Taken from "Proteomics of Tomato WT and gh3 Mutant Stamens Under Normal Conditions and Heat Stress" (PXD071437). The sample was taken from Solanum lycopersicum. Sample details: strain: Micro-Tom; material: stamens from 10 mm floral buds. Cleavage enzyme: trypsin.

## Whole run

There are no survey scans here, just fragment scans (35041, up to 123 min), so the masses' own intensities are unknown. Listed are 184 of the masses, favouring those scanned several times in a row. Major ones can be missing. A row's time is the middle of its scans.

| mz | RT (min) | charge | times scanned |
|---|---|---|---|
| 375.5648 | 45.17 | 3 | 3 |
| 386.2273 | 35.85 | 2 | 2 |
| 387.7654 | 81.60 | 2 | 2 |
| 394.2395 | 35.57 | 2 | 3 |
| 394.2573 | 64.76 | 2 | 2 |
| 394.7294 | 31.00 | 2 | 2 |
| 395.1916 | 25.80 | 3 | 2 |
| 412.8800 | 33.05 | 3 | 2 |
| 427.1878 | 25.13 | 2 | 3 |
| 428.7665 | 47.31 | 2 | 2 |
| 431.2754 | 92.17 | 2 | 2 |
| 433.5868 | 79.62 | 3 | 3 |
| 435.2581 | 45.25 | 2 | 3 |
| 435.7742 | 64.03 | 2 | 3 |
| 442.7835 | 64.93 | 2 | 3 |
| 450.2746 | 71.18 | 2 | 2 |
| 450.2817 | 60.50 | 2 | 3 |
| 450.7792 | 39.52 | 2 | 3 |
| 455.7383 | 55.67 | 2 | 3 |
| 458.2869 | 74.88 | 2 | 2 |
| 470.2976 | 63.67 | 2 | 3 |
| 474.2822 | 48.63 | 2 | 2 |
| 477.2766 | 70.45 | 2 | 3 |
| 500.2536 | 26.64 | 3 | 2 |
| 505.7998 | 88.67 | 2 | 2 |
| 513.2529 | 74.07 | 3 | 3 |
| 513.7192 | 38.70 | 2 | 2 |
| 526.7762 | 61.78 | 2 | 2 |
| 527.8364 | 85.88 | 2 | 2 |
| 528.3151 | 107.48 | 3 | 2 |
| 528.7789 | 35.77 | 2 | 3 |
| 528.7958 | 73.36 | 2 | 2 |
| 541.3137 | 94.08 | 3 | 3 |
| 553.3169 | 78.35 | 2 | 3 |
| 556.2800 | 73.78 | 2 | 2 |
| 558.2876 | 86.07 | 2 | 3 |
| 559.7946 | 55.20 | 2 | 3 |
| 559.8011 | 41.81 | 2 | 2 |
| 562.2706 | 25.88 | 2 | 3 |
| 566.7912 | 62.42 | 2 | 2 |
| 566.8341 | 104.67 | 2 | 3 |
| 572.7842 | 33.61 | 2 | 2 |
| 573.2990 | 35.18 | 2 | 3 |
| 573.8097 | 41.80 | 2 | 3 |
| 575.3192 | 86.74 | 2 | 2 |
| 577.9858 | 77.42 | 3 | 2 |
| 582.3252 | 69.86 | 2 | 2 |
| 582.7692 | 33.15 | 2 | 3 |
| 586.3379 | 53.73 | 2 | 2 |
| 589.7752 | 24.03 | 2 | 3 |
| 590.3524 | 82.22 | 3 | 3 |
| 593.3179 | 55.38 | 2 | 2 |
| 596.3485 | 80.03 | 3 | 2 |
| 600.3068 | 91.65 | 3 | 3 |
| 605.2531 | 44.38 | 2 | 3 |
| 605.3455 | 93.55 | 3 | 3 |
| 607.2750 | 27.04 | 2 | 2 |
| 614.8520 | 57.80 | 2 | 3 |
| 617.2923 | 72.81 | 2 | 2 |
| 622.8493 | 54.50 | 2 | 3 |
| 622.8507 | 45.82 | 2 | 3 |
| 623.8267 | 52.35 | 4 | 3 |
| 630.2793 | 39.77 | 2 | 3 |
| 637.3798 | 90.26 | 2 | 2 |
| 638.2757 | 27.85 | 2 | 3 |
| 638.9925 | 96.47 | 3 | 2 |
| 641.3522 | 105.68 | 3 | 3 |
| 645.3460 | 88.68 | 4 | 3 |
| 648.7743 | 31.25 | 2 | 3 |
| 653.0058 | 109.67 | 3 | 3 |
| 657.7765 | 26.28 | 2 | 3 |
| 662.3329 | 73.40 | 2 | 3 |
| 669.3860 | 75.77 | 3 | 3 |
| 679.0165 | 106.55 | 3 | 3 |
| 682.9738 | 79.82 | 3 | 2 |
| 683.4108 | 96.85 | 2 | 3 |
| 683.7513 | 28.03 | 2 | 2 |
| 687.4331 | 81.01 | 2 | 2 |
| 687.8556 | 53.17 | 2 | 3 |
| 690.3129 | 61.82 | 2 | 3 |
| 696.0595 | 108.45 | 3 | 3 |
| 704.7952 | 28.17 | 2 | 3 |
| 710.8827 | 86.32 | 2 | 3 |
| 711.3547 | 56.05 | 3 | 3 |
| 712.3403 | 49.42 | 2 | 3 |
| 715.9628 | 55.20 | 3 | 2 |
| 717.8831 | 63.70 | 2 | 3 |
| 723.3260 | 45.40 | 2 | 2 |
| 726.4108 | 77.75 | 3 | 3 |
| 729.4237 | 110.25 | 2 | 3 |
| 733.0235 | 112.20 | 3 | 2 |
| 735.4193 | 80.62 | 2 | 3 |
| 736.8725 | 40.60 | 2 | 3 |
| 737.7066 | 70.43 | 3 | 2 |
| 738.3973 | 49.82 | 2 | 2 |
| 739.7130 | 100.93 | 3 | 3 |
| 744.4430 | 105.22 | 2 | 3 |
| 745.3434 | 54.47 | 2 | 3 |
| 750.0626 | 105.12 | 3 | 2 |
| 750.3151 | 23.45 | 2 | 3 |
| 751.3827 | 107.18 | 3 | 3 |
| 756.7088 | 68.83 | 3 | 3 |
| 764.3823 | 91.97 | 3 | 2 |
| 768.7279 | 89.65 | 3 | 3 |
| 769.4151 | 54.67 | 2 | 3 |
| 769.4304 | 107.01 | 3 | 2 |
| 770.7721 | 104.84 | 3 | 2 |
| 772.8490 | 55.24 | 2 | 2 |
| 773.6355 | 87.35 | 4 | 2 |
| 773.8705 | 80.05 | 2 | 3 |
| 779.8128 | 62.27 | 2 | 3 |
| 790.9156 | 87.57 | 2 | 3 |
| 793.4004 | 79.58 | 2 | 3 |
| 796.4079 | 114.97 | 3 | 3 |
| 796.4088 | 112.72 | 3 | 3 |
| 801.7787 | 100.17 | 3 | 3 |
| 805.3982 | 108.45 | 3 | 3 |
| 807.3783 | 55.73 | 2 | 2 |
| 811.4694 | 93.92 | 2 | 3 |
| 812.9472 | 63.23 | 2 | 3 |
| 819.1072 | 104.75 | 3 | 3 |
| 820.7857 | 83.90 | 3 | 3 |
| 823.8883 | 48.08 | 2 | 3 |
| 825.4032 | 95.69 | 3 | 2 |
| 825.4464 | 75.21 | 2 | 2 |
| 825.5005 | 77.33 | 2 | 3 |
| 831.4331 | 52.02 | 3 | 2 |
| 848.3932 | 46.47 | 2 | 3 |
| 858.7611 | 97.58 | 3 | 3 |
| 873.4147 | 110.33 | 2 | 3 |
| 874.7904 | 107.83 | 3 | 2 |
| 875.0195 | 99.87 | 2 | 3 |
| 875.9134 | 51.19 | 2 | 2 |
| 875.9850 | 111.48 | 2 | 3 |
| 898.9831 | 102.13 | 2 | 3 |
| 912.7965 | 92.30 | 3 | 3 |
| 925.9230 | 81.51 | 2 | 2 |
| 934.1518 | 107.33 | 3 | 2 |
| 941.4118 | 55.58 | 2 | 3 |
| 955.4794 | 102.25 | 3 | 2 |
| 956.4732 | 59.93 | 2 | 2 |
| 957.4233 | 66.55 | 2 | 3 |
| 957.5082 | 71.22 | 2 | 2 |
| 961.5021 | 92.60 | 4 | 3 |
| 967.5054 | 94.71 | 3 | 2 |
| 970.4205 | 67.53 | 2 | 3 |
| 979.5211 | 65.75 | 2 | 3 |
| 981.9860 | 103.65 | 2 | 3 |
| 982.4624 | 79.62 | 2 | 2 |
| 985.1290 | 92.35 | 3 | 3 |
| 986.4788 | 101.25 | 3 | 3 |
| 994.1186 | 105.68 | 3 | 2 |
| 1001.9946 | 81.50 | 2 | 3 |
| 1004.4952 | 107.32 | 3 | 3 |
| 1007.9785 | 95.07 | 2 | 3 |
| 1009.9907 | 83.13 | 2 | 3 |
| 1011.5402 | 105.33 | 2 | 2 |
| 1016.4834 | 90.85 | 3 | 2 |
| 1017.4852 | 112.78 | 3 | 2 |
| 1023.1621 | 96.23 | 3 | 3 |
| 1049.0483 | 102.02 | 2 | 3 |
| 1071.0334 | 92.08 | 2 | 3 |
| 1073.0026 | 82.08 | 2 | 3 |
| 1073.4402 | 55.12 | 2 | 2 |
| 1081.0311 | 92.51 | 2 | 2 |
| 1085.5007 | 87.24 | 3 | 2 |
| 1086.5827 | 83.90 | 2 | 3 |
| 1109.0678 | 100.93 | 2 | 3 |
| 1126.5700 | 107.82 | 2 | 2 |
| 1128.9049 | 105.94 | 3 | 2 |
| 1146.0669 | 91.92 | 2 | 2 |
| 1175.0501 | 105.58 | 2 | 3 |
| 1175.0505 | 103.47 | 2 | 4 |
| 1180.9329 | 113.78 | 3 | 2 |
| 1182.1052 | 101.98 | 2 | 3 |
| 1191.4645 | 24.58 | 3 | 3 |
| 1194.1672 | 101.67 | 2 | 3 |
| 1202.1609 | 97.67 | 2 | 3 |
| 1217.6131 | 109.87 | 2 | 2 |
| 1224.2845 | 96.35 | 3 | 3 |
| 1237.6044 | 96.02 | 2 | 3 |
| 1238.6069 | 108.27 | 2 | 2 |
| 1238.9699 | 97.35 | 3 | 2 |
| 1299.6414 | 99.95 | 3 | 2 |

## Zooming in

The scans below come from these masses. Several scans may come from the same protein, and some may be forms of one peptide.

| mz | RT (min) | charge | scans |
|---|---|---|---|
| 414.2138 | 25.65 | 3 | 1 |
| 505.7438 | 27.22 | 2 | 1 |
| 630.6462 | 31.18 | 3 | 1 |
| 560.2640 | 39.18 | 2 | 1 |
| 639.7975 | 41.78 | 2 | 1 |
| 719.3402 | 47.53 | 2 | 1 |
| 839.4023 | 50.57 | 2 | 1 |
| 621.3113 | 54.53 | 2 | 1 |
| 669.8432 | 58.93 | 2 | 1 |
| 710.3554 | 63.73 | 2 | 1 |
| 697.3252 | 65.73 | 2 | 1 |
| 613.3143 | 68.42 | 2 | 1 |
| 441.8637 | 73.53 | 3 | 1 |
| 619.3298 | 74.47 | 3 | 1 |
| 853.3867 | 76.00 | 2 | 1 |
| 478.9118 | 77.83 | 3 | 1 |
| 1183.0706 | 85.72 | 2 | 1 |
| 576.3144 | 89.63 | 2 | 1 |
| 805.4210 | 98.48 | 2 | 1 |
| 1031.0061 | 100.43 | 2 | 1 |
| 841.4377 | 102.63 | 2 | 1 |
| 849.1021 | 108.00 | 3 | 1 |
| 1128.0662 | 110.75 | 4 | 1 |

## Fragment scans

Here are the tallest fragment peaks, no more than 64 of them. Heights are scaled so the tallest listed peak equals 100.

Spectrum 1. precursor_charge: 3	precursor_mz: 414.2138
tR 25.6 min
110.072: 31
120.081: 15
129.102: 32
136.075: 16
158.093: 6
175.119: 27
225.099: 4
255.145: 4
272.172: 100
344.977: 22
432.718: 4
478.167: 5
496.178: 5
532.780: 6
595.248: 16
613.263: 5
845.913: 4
Candidate: HSDSSVLKDPR (strong)
Fragment assignments: {"110.07": "immonium H", "158.09": "y1-17", "175.12": "y1", "225.10": "b2", "255.15": "y2-17", "272.17": "y2", "496.18": "b5-18", "595.25": "b6-18", "613.26": "b6"}

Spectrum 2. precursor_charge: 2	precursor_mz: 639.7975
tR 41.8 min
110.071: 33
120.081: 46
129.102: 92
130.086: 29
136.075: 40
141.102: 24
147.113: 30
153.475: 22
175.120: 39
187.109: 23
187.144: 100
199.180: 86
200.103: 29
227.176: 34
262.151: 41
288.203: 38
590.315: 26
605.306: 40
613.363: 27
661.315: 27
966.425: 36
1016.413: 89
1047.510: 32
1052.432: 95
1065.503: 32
Candidate: no peptide assigned

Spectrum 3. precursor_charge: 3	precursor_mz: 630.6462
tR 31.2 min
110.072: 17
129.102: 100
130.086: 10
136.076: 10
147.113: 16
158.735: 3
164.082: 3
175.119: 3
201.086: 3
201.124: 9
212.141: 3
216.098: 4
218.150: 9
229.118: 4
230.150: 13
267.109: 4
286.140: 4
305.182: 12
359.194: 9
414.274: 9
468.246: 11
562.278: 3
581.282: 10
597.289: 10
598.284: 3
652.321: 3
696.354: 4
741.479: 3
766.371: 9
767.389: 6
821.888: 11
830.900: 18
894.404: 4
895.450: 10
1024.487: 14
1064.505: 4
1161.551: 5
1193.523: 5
Candidate: TKEVEAAHEQAVEYSAK (very strong)
Fragment assignments: {"110.07": "immonium H", "129.10": "y1-18", "130.09": "y1-17", "136.08": "immonium Y", "147.11": "y1", "201.09": "internal EA", "201.12": "y2-17", "212.14": "b2-18", "218.15": "y2", "229.12": "internal EV", "230.15": "b2", "267.11": "internal HE", "305.18": "y3", "359.19": "b3", "468.25": "y4", "562.28": "b10^2", "581.28": "y10^2", "597.29": "y5", "652.32": "y12^2", "696.35": "y6", "766.37": "y14^2", "767.39": "y7", "821.89": "y15-18^2", "830.90": "y15^2", "895.45": "y8", "1024.49": "y9", "1161.55": "y10"}

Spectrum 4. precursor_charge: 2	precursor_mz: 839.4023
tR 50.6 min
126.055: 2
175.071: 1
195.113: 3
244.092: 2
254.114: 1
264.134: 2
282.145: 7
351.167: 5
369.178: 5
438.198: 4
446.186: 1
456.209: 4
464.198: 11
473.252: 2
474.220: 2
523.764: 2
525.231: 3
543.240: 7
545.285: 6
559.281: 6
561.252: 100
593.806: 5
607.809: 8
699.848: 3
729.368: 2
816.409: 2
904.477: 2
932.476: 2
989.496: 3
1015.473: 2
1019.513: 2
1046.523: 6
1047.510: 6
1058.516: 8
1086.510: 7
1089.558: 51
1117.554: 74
Candidate: unknown

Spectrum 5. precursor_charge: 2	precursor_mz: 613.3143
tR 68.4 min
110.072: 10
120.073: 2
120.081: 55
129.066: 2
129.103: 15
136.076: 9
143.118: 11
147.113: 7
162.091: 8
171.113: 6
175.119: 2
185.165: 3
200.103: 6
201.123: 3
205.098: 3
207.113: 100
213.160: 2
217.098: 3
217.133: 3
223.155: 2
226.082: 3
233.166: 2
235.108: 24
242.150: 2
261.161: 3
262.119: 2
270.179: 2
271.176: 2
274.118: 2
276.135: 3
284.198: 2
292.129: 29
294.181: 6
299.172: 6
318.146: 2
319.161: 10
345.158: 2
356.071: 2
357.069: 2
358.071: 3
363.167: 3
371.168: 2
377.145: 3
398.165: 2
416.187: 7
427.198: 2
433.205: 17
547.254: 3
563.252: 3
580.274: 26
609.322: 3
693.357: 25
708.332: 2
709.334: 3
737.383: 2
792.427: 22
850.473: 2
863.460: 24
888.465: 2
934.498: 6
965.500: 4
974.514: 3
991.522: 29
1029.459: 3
Candidate: SFGAAVIFNGDK (very strong)
Fragment assignments: {"120.08": "immonium F", "129.07": "internal GA", "129.10": "y1-18", "143.12": "internal AV-28", "147.11": "y1", "171.11": "internal AV", "185.17": "internal VI-28", "200.10": "internal GAA", "205.10": "internal FG", "207.11": "a2", "213.16": "internal VI", "217.10": "b2-18", "233.17": "internal IF-28", "235.11": "b2", "242.15": "internal AAV", "261.16": "internal IF", "262.12": "internal FN", "274.12": "b3-18", "276.14": "internal FGA", "284.20": "internal AVI", "292.13": "b3", "299.17": "internal GAAV", "319.16": "y3", "345.16": "b4-18", "363.17": "b4", "433.21": "y4", "563.25": "y5-17", "580.27": "y5", "693.36": "y6", "792.43": "y7", "863.46": "y8", "934.50": "y9", "991.52": "y10"}

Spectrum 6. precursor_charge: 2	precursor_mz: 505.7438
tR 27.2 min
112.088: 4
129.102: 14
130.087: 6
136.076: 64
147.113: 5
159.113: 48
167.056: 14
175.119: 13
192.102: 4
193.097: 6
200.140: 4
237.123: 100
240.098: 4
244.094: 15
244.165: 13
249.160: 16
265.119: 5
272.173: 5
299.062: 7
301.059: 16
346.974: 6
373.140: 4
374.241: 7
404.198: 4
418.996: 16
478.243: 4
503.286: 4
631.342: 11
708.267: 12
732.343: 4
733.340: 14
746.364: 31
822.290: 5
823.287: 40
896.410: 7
Candidate: TYDQENLK (very strong)
Fragment assignments: {"129.10": "y1-18", "130.09": "y1-17", "136.08": "immonium Y", "147.11": "y1", "237.12": "a2", "244.09": "internal DQ", "265.12": "b2", "374.24": "y3", "503.29": "y4", "631.34": "y5", "746.36": "y6"}

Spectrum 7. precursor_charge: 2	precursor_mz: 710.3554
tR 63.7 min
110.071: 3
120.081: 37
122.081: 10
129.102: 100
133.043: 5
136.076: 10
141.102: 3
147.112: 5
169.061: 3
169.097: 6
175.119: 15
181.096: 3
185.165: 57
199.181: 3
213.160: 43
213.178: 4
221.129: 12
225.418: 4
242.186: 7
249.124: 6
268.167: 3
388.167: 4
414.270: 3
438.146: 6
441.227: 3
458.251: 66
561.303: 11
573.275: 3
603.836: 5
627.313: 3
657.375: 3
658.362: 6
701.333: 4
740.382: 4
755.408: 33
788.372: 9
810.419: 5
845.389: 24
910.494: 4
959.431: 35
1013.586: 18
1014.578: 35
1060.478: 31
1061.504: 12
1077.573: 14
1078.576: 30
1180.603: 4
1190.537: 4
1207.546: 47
Candidate: IVFTNGSQDPWR (very strong)
Fragment assignments: {"120.08": "immonium F", "175.12": "y1", "185.17": "a2", "213.16": "b2", "221.13": "internal FT-28", "249.12": "internal FT", "441.23": "y3-17", "458.25": "y3", "573.28": "y4", "701.33": "y5", "788.37": "y6", "845.39": "y7", "959.43": "y8", "1060.48": "y9", "1190.54": "y10-17", "1207.55": "y10"}

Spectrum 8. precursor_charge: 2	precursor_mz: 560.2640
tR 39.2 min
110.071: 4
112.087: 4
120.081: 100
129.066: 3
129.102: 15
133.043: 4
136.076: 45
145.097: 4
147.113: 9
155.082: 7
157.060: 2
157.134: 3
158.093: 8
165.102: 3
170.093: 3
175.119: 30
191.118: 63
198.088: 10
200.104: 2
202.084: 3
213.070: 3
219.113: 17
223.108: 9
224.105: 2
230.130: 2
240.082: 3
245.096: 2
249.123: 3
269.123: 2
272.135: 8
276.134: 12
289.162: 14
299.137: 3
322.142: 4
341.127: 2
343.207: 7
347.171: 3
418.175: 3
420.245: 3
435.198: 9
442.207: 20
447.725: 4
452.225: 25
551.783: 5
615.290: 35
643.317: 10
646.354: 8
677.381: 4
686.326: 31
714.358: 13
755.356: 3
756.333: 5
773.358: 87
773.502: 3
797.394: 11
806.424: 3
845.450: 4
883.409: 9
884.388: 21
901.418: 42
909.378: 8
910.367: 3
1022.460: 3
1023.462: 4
Candidate: AFQSAYYNR (very strong)
Fragment assignments: {"112.09": "immonium R-17", "120.08": "immonium F", "136.08": "immonium Y", "158.09": "y1-17", "175.12": "y1", "191.12": "a2", "219.11": "b2", "272.14": "y2-17", "276.13": "internal FQ", "289.16": "y2", "322.14": "internal SAY", "347.17": "b3", "435.20": "y3-17", "442.21": "y7-18^2", "452.23": "y3", "615.29": "y4", "686.33": "y5", "756.33": "y6-17", "773.36": "y6", "883.41": "y7-18", "884.39": "y7-17", "901.42": "y7"}

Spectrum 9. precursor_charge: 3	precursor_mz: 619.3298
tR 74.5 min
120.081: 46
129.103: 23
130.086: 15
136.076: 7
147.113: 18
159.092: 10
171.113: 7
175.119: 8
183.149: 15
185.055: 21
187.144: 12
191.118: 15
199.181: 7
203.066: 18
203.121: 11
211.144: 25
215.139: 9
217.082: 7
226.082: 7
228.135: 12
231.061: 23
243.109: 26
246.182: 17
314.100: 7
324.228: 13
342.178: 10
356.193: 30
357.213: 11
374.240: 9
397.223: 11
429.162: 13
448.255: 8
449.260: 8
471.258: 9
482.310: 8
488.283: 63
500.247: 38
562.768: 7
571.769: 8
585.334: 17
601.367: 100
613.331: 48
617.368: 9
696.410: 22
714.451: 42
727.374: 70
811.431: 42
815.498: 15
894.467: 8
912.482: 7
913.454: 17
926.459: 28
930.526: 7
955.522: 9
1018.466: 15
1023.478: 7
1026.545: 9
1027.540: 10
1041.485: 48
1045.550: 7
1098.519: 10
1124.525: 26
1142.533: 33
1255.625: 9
Candidate: DDLRLPTDDTLLNQVK (very strong)
Fragment assignments: {"129.10": "y1-18", "130.09": "y1-17", "147.11": "y1", "183.15": "internal LP-28", "187.14": "internal TL-28", "203.07": "a2", "211.14": "internal LP", "215.14": "internal TL", "217.08": "internal TD", "228.14": "internal LN", "231.06": "b2", "243.11": "internal NQ", "246.18": "y2", "342.18": "internal NQV", "356.19": "internal LNQ", "357.21": "y3-17", "374.24": "y3", "429.16": "internal PTDD", "471.26": "y4-17", "488.28": "y4", "500.25": "b4", "562.77": "b10-18^2", "571.77": "b10^2", "585.33": "a5", "601.37": "y5", "613.33": "b5", "714.45": "y6", "811.43": "b7", "815.50": "y7", "926.46": "b8", "930.53": "y8", "1023.48": "b9-18", "1027.54": "y9-18", "1041.49": "b9", "1045.55": "y9", "1124.53": "b10-18", "1142.53": "b10", "1255.63": "b11"}

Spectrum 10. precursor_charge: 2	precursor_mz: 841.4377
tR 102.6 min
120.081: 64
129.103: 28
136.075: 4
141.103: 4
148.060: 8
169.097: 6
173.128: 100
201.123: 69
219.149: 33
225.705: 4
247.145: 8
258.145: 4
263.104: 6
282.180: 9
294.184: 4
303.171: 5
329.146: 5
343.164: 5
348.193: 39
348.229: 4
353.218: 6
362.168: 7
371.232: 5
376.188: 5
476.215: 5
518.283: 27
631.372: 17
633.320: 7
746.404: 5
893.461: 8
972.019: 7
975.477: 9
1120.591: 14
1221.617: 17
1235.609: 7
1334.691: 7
Candidate: TVFVDNIDFLKELE (very strong)
Fragment assignments: {"120.08": "immonium F", "148.06": "y1", "173.13": "a2", "201.12": "b2", "219.15": "internal VF-28", "247.15": "internal VF", "258.15": "internal KE", "263.10": "internal DF", "329.15": "internal VDN", "343.16": "internal DNI", "348.19": "b3", "353.22": "internal LKE-18", "371.23": "internal LKE", "376.19": "internal IDF", "476.22": "internal FVDN", "518.28": "y4", "631.37": "y5", "893.46": "y7", "1120.59": "y9", "1235.61": "y10", "1334.69": "y11"}

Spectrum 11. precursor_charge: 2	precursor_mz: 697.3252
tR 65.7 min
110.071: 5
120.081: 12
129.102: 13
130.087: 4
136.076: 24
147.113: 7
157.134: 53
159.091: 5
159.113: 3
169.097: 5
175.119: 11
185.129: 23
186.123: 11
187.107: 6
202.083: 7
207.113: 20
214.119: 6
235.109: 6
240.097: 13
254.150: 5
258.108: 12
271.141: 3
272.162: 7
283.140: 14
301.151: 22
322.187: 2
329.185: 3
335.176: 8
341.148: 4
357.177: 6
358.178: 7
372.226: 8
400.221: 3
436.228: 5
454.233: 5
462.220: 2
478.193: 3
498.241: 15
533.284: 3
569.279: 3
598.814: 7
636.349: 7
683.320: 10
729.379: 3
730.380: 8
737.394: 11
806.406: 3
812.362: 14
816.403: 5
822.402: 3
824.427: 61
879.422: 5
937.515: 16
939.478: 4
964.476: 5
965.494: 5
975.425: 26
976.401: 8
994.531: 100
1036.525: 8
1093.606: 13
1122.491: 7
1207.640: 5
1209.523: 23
Candidate: AISFYENAYGMK (very strong)
Fragment assignments: {"120.08": "immonium F", "129.10": "y1-18", "130.09": "y1-17", "136.08": "immonium Y", "147.11": "y1", "157.13": "a2", "185.13": "b2", "254.15": "b3-18", "272.16": "b3", "335.18": "y3", "478.19": "internal YENA", "498.24": "y4", "569.28": "y5", "683.32": "y6", "812.36": "y7", "975.43": "y8", "1122.49": "y9", "1209.52": "y10"}
Likely also present: VSNVGISTSLNFR (2+), giving y1 175.12, b2 187.11, b3 301.15, y2 322.19, b4 400.22, y3 436.23, y5 636.35, y6 737.39, y7 824.43, y8 937.52, y9 994.53, y10 1093.61, y11 1207.64

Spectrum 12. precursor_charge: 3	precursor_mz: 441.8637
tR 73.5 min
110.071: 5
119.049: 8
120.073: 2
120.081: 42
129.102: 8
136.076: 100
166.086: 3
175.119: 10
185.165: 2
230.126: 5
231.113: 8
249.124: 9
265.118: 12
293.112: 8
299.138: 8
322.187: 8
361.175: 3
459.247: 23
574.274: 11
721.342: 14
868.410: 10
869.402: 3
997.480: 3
Candidate: YYEFFDHFR (very strong)
Fragment assignments: {"110.07": "immonium H", "120.08": "immonium F", "136.08": "immonium Y", "175.12": "y1", "230.13": "y3^2", "265.12": "internal YE-28", "293.11": "internal YE", "299.14": "a2", "322.19": "y2", "361.18": "y5^2", "459.25": "y3", "574.27": "y4", "721.34": "y5", "868.41": "y6"}

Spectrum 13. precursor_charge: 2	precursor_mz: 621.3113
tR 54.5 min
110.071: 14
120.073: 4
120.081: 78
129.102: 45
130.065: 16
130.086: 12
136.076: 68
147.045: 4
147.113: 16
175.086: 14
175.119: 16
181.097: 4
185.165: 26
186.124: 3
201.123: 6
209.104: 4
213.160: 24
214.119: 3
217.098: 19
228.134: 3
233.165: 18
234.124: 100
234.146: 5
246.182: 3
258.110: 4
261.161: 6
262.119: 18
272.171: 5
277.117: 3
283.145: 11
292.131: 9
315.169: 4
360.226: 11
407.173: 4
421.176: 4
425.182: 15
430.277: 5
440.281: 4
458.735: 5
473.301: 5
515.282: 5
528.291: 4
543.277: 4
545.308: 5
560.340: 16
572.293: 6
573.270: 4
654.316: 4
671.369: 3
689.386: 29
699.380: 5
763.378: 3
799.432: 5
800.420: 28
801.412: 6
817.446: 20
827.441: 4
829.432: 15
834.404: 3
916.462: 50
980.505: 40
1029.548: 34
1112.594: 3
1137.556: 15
Candidate: NFYQESLNVK (very strong)
Fragment assignments: {"120.08": "immonium F", "129.10": "y1-18", "130.09": "y1-17", "136.08": "immonium Y", "147.11": "y1", "186.12": "internal NV-28", "201.12": "internal SL", "214.12": "internal NV", "228.13": "internal LN", "234.12": "a2", "246.18": "y2", "258.11": "internal QE", "262.12": "b2", "292.13": "internal YQ", "315.17": "internal SLN", "360.23": "y3", "407.17": "b3-18", "425.18": "b3", "473.30": "y4", "560.34": "y5", "671.37": "y6-18", "689.39": "y6", "799.43": "y7-18", "800.42": "y7-17", "817.45": "y7", "980.51": "y8"}

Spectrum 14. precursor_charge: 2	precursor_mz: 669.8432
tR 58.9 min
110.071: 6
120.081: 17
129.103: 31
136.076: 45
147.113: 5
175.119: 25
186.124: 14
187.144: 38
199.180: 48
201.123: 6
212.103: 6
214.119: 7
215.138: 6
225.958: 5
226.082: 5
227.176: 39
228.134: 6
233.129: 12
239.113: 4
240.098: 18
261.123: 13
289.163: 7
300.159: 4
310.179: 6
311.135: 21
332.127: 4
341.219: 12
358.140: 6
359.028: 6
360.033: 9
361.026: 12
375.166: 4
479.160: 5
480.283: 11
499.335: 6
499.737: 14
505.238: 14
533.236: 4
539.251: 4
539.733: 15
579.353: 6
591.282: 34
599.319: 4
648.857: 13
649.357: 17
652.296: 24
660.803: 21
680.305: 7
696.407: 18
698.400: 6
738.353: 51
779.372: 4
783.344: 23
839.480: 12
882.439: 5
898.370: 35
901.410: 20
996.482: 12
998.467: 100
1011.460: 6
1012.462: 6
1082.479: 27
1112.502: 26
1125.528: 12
Candidate: ILNPYFGANSSR (very strong)
Fragment assignments: {"120.08": "immonium F", "136.08": "immonium Y", "175.12": "y1", "199.18": "a2", "212.10": "internal NP", "227.18": "b2", "228.13": "internal LN", "233.13": "internal PY-28", "261.12": "internal PY", "341.22": "b3", "375.17": "internal NPY", "499.74": "y9^2", "591.28": "y6", "738.35": "y7", "901.41": "y8", "998.47": "y9", "1112.50": "y10"}

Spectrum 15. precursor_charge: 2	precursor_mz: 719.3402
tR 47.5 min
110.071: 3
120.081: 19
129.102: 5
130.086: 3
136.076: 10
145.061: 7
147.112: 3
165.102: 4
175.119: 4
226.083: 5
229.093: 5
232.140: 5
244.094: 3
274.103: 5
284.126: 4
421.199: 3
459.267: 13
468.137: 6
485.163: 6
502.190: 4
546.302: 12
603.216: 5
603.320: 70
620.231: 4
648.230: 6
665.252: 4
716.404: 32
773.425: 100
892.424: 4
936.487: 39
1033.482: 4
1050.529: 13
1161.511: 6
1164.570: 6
Candidate: SGENNYGLGSGGLGR (very strong)
Fragment assignments: {"136.08": "immonium Y", "145.06": "b2", "175.12": "y1", "226.08": "internal EN-18", "229.09": "internal NN", "232.14": "y2", "244.09": "internal EN", "274.10": "b3", "459.27": "y5", "485.16": "b5-17", "502.19": "b5", "546.30": "y6", "603.32": "y7", "648.23": "b6-17", "665.25": "b6", "716.40": "y8", "773.43": "y9", "936.49": "y10", "1050.53": "y11", "1164.57": "y12"}

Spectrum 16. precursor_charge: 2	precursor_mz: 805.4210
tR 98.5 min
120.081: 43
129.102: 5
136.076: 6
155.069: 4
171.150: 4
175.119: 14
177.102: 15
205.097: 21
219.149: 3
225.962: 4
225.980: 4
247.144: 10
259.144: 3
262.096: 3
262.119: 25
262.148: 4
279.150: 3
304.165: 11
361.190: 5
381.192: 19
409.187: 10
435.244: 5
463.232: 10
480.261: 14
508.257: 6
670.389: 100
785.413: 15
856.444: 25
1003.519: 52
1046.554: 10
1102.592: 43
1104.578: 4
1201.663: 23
Candidate: GFGFVVFADPVVAER (very strong)
Fragment assignments: {"120.08": "immonium F", "175.12": "y1", "177.10": "a2", "205.10": "b2", "219.15": "internal FV-28", "247.14": "internal FV", "262.12": "b3", "304.17": "y2", "381.19": "a4", "409.19": "b4", "480.26": "a5", "508.26": "b5", "670.39": "y6", "785.41": "y7", "856.44": "y8", "1003.52": "y9", "1102.59": "y10", "1201.66": "y11"}

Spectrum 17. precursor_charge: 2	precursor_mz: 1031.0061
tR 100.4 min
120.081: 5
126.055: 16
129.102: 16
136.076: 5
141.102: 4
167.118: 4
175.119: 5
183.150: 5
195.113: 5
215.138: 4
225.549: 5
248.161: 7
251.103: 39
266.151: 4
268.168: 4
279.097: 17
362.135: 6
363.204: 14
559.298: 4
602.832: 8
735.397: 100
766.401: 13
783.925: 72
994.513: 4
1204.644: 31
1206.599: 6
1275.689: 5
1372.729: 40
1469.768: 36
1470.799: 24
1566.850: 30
Candidate: DYTDPPPAPLIDFEELTK (very strong)
Fragment assignments: {"120.08": "immonium F", "129.10": "y1-18", "136.08": "immonium Y", "167.12": "internal PP-28", "195.11": "internal PP", "215.14": "internal LT", "248.16": "y2", "251.10": "a2", "266.15": "internal PPA", "279.10": "b2", "362.14": "b3-18", "363.20": "internal PPPA", "602.83": "y10^2", "735.40": "y13^2", "766.40": "y6", "783.93": "y14^2", "994.51": "y8", "1204.64": "y10", "1275.69": "y11", "1372.73": "y12", "1469.77": "y13", "1566.85": "y14"}

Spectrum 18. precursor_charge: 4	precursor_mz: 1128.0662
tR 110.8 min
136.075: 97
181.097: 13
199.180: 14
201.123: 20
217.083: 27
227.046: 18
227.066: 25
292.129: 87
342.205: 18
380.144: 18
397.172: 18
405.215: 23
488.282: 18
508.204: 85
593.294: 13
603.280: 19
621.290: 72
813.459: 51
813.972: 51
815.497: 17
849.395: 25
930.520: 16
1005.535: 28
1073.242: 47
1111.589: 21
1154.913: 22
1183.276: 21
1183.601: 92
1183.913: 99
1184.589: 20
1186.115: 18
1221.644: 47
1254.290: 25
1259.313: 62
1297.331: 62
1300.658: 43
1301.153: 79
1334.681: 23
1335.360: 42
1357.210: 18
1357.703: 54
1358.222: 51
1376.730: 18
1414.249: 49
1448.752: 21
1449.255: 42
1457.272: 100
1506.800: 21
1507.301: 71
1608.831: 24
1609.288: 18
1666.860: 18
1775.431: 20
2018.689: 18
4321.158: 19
Relative to scan 9, this peptide measures about 2653.27 Da heavier. Shared peaks include that scan's y4, y7 and y8.
Candidate: TDYQLIDISEDGFVSLLTENGNTKDDLRLPTDDTLLNQVK (strong)
Fragment assignments: {"136.08": "immonium Y", "217.08": "b2", "380.14": "b3", "405.22": "internal YQL", "488.28": "y4", "508.20": "b4", "593.29": "a5", "603.28": "b5-18", "621.29": "b5", "813.46": "y14^2", "815.50": "y7", "849.40": "b7", "930.52": "y8", "1183.28": "y32^3", "1259.31": "y34^3", "1300.66": "y23^2", "1301.15": "y23^2 iso1", "1334.68": "y36^3", "1357.21": "y24^2", "1357.70": "y24^2 iso1", "1448.75": "y26-17^2", "1449.26": "y26-17^2 iso1", "1457.27": "y26^2", "1506.80": "y27^2", "1507.30": "y27^2 iso1", "1608.83": "y29^2"}

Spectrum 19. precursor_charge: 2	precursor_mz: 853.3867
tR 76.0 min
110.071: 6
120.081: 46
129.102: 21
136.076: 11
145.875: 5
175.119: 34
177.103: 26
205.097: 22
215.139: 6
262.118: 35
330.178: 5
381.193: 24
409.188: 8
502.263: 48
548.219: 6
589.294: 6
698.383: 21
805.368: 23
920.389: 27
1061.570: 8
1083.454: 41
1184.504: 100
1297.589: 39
Candidate: GFGFITYDSEEAVDR (very strong)
Fragment assignments: {"120.08": "immonium F", "136.08": "immonium Y", "175.12": "y1", "177.10": "a2", "205.10": "b2", "215.14": "internal IT", "262.12": "b3", "381.19": "a4", "409.19": "b4", "589.29": "y5", "805.37": "y7", "920.39": "y8", "1083.45": "y9", "1184.50": "y10", "1297.59": "y11"}

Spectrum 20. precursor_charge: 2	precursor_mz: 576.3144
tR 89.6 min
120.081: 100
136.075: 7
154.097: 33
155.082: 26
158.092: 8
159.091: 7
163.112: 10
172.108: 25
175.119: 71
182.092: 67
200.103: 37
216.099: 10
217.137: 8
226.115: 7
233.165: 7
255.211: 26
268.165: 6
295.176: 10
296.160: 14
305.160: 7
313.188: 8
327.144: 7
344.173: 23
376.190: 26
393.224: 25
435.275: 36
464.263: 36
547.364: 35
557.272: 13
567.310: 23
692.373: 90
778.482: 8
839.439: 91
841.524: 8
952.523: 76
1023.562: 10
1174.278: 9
Candidate: QALFDLAAFR (very strong)
Fragment assignments: {"120.08": "immonium F", "158.09": "y1-17", "172.11": "a2", "175.12": "y1", "182.09": "b2-18", "200.10": "b2", "295.18": "b3-18", "296.16": "b3-17", "305.16": "y2-17", "313.19": "b3", "376.19": "internal LFD", "393.22": "y3", "464.26": "y4", "557.27": "b5-18", "567.31": "prec-18^2", "692.37": "y6", "839.44": "y7", "952.52": "y8", "1023.56": "y9"}

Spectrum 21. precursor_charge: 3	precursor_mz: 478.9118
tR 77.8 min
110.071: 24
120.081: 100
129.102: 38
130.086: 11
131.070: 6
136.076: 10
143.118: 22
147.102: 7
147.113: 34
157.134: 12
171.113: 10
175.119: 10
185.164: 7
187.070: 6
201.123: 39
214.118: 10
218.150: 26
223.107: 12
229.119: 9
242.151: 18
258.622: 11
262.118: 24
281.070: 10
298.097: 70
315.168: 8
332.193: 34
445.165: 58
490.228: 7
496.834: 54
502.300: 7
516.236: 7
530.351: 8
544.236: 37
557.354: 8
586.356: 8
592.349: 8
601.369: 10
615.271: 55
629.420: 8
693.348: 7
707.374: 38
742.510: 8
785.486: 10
Candidate: C(+57.02)HFVAIDIFNAK (very strong)
Fragment assignments: {"110.07": "immonium H", "120.08": "immonium F", "129.10": "y1-18", "130.09": "y1-17", "143.12": "internal VA-28", "147.11": "y1", "171.11": "internal VA", "201.12": "y2-17", "218.15": "y2", "229.12": "internal ID", "262.12": "internal FN", "298.10": "b2", "315.17": "y3-17", "332.19": "y3", "445.17": "b3", "490.23": "internal DIFN", "516.24": "a4", "544.24": "b4", "592.35": "y5", "615.27": "b5", "707.37": "y6"}

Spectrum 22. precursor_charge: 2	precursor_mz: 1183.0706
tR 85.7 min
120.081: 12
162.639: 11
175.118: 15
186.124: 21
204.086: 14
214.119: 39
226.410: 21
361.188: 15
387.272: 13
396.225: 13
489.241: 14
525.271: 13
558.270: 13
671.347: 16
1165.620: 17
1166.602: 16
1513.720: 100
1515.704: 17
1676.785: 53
Candidate: NVFGASIYPDVDATNLYYGGTK (strong)
Fragment assignments: {"120.08": "immonium F", "186.12": "a2", "214.12": "b2", "361.19": "b3", "525.27": "y5", "558.27": "b6-18", "671.35": "b7-18", "1513.72": "y14", "1676.79": "y15"}

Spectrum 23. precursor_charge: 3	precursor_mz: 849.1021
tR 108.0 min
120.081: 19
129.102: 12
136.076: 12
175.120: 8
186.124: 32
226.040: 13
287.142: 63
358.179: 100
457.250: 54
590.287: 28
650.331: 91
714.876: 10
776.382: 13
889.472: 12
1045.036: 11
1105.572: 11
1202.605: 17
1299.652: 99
Candidate: (+42.01)-MLAVFEQSIGKPPSELSVAQTDR (strong)
Fragment assignments: {"120.08": "immonium F", "175.12": "y1", "186.12": "internal GK", "287.14": "b2", "358.18": "b3", "457.25": "b4", "590.29": "y5", "650.33": "y12^2", "776.38": "y7", "889.47": "y8", "1045.04": "y19^2", "1202.61": "y11", "1299.65": "y12"}

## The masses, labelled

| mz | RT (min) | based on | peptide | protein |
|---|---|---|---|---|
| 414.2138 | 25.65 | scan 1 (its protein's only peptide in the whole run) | HSDSSVLKDPR | Protein OS-9 homolog (A0A3Q7H4E2) (rests on one peptide) |
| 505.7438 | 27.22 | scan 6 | TYDQENLK | GYF domain-containing protein (A0A3Q7FFV1) |
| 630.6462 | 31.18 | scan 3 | TKEVEAAHEQAVEYSAK | PIP2;6 |
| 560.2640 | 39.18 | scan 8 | AFQSAYYNR | PIP2;6 |
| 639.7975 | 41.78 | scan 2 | unknown | - |
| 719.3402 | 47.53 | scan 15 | SGENNYGLGSGGLGR | RRM domain-containing protein (A0A3Q7IB06) |
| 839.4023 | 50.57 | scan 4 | unknown | - |
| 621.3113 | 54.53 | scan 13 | NFYQESLNVK | GYF domain-containing protein (A0A3Q7FFV1) |
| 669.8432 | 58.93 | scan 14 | ILNPYFGANSSR | RRM domain-containing protein (A0A3Q7IB06) |
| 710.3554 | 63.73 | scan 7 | IVFTNGSQDPWR | GYF domain-containing protein (A0A3Q7FFV1) |
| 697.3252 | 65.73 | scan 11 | AISFYENAYGMK | lactoylglutathione lyase (A0A3Q7JRP8) |
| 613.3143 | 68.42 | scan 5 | SFGAAVIFNGDK | PIP2;6 |
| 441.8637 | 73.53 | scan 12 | YYEFFDHFR | GYF domain-containing protein (A0A3Q7FFV1) |
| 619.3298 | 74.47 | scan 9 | DDLRLPTDDTLLNQVK | Eukaryotic translation initiation factor 5A-4 (Q9AXQ3) |
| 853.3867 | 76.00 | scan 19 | GFGFITYDSEEAVDR | RRM domain-containing protein (A0A3Q7IB06) |
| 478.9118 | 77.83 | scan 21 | C(+57.02)HFVAIDIFNAK | Eukaryotic translation initiation factor 5A-4 (Q9AXQ3) |
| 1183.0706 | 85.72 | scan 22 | NVFGASIYPDVDATNLYYGGTK | GYF domain-containing protein (A0A3Q7FFV1) |
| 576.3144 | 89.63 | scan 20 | QALFDLAAFR | GYF domain-containing protein (A0A3Q7FFV1) |
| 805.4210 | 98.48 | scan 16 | GFGFVVFADPVVAER | RRM domain-containing protein (A0A3Q7IB06) |
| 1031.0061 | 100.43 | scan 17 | DYTDPPPAPLIDFEELTK | PIP2;6 |
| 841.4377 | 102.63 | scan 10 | TVFVDNIDFLKELE | lactoylglutathione lyase (A0A3Q7JRP8) |
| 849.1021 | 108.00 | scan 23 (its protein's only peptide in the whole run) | (+42.01)-MLAVFEQSIGKPPSELSVAQTDR | DUF3700 domain-containing protein (A0A3Q7F4J5) (rests on one peptide) |
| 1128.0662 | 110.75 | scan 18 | TDYQLIDISEDGFVSLLTENGNTKDDLRLPTDDTLLNQVK | Eukaryotic translation initiation factor 5A-4 (Q9AXQ3) |

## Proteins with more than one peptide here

- Scans 3, 5, 8 and 17: 4 peptides of Plasmamembrane intrinsic protein 26 (PIP2;6, V5YN09). These scans cover residues 2-36, 147-155 and 234-245 of its 287 residues.
- Scans 6, 7, 12, 13, 20 and 22: 6 peptides of GYF domain-containing protein (A0A3Q7FFV1). These scans cover residues 62-70, 134-153, 310-317, 357-378 and 384-395 of its 1272 residues.
- Scans 9, 18 and 21: 3 peptides of Eukaryotic translation initiation factor 5A-4 (Q9AXQ3). These scans cover residues 58-69 and 89-128 of its 160 residues.
- Scans 10 and 11: 2 peptides of lactoylglutathione lyase (A0A3Q7JRP8). These scans cover residues 278-289 and 383-396 of its 396 residues.
- Scans 14, 15, 16 and 19: 4 peptides of RRM domain-containing protein (LOC101261462, A0A3Q7IB06). These scans cover residues 49-63, 149-163, 281-292 and 374-388 of its 471 residues.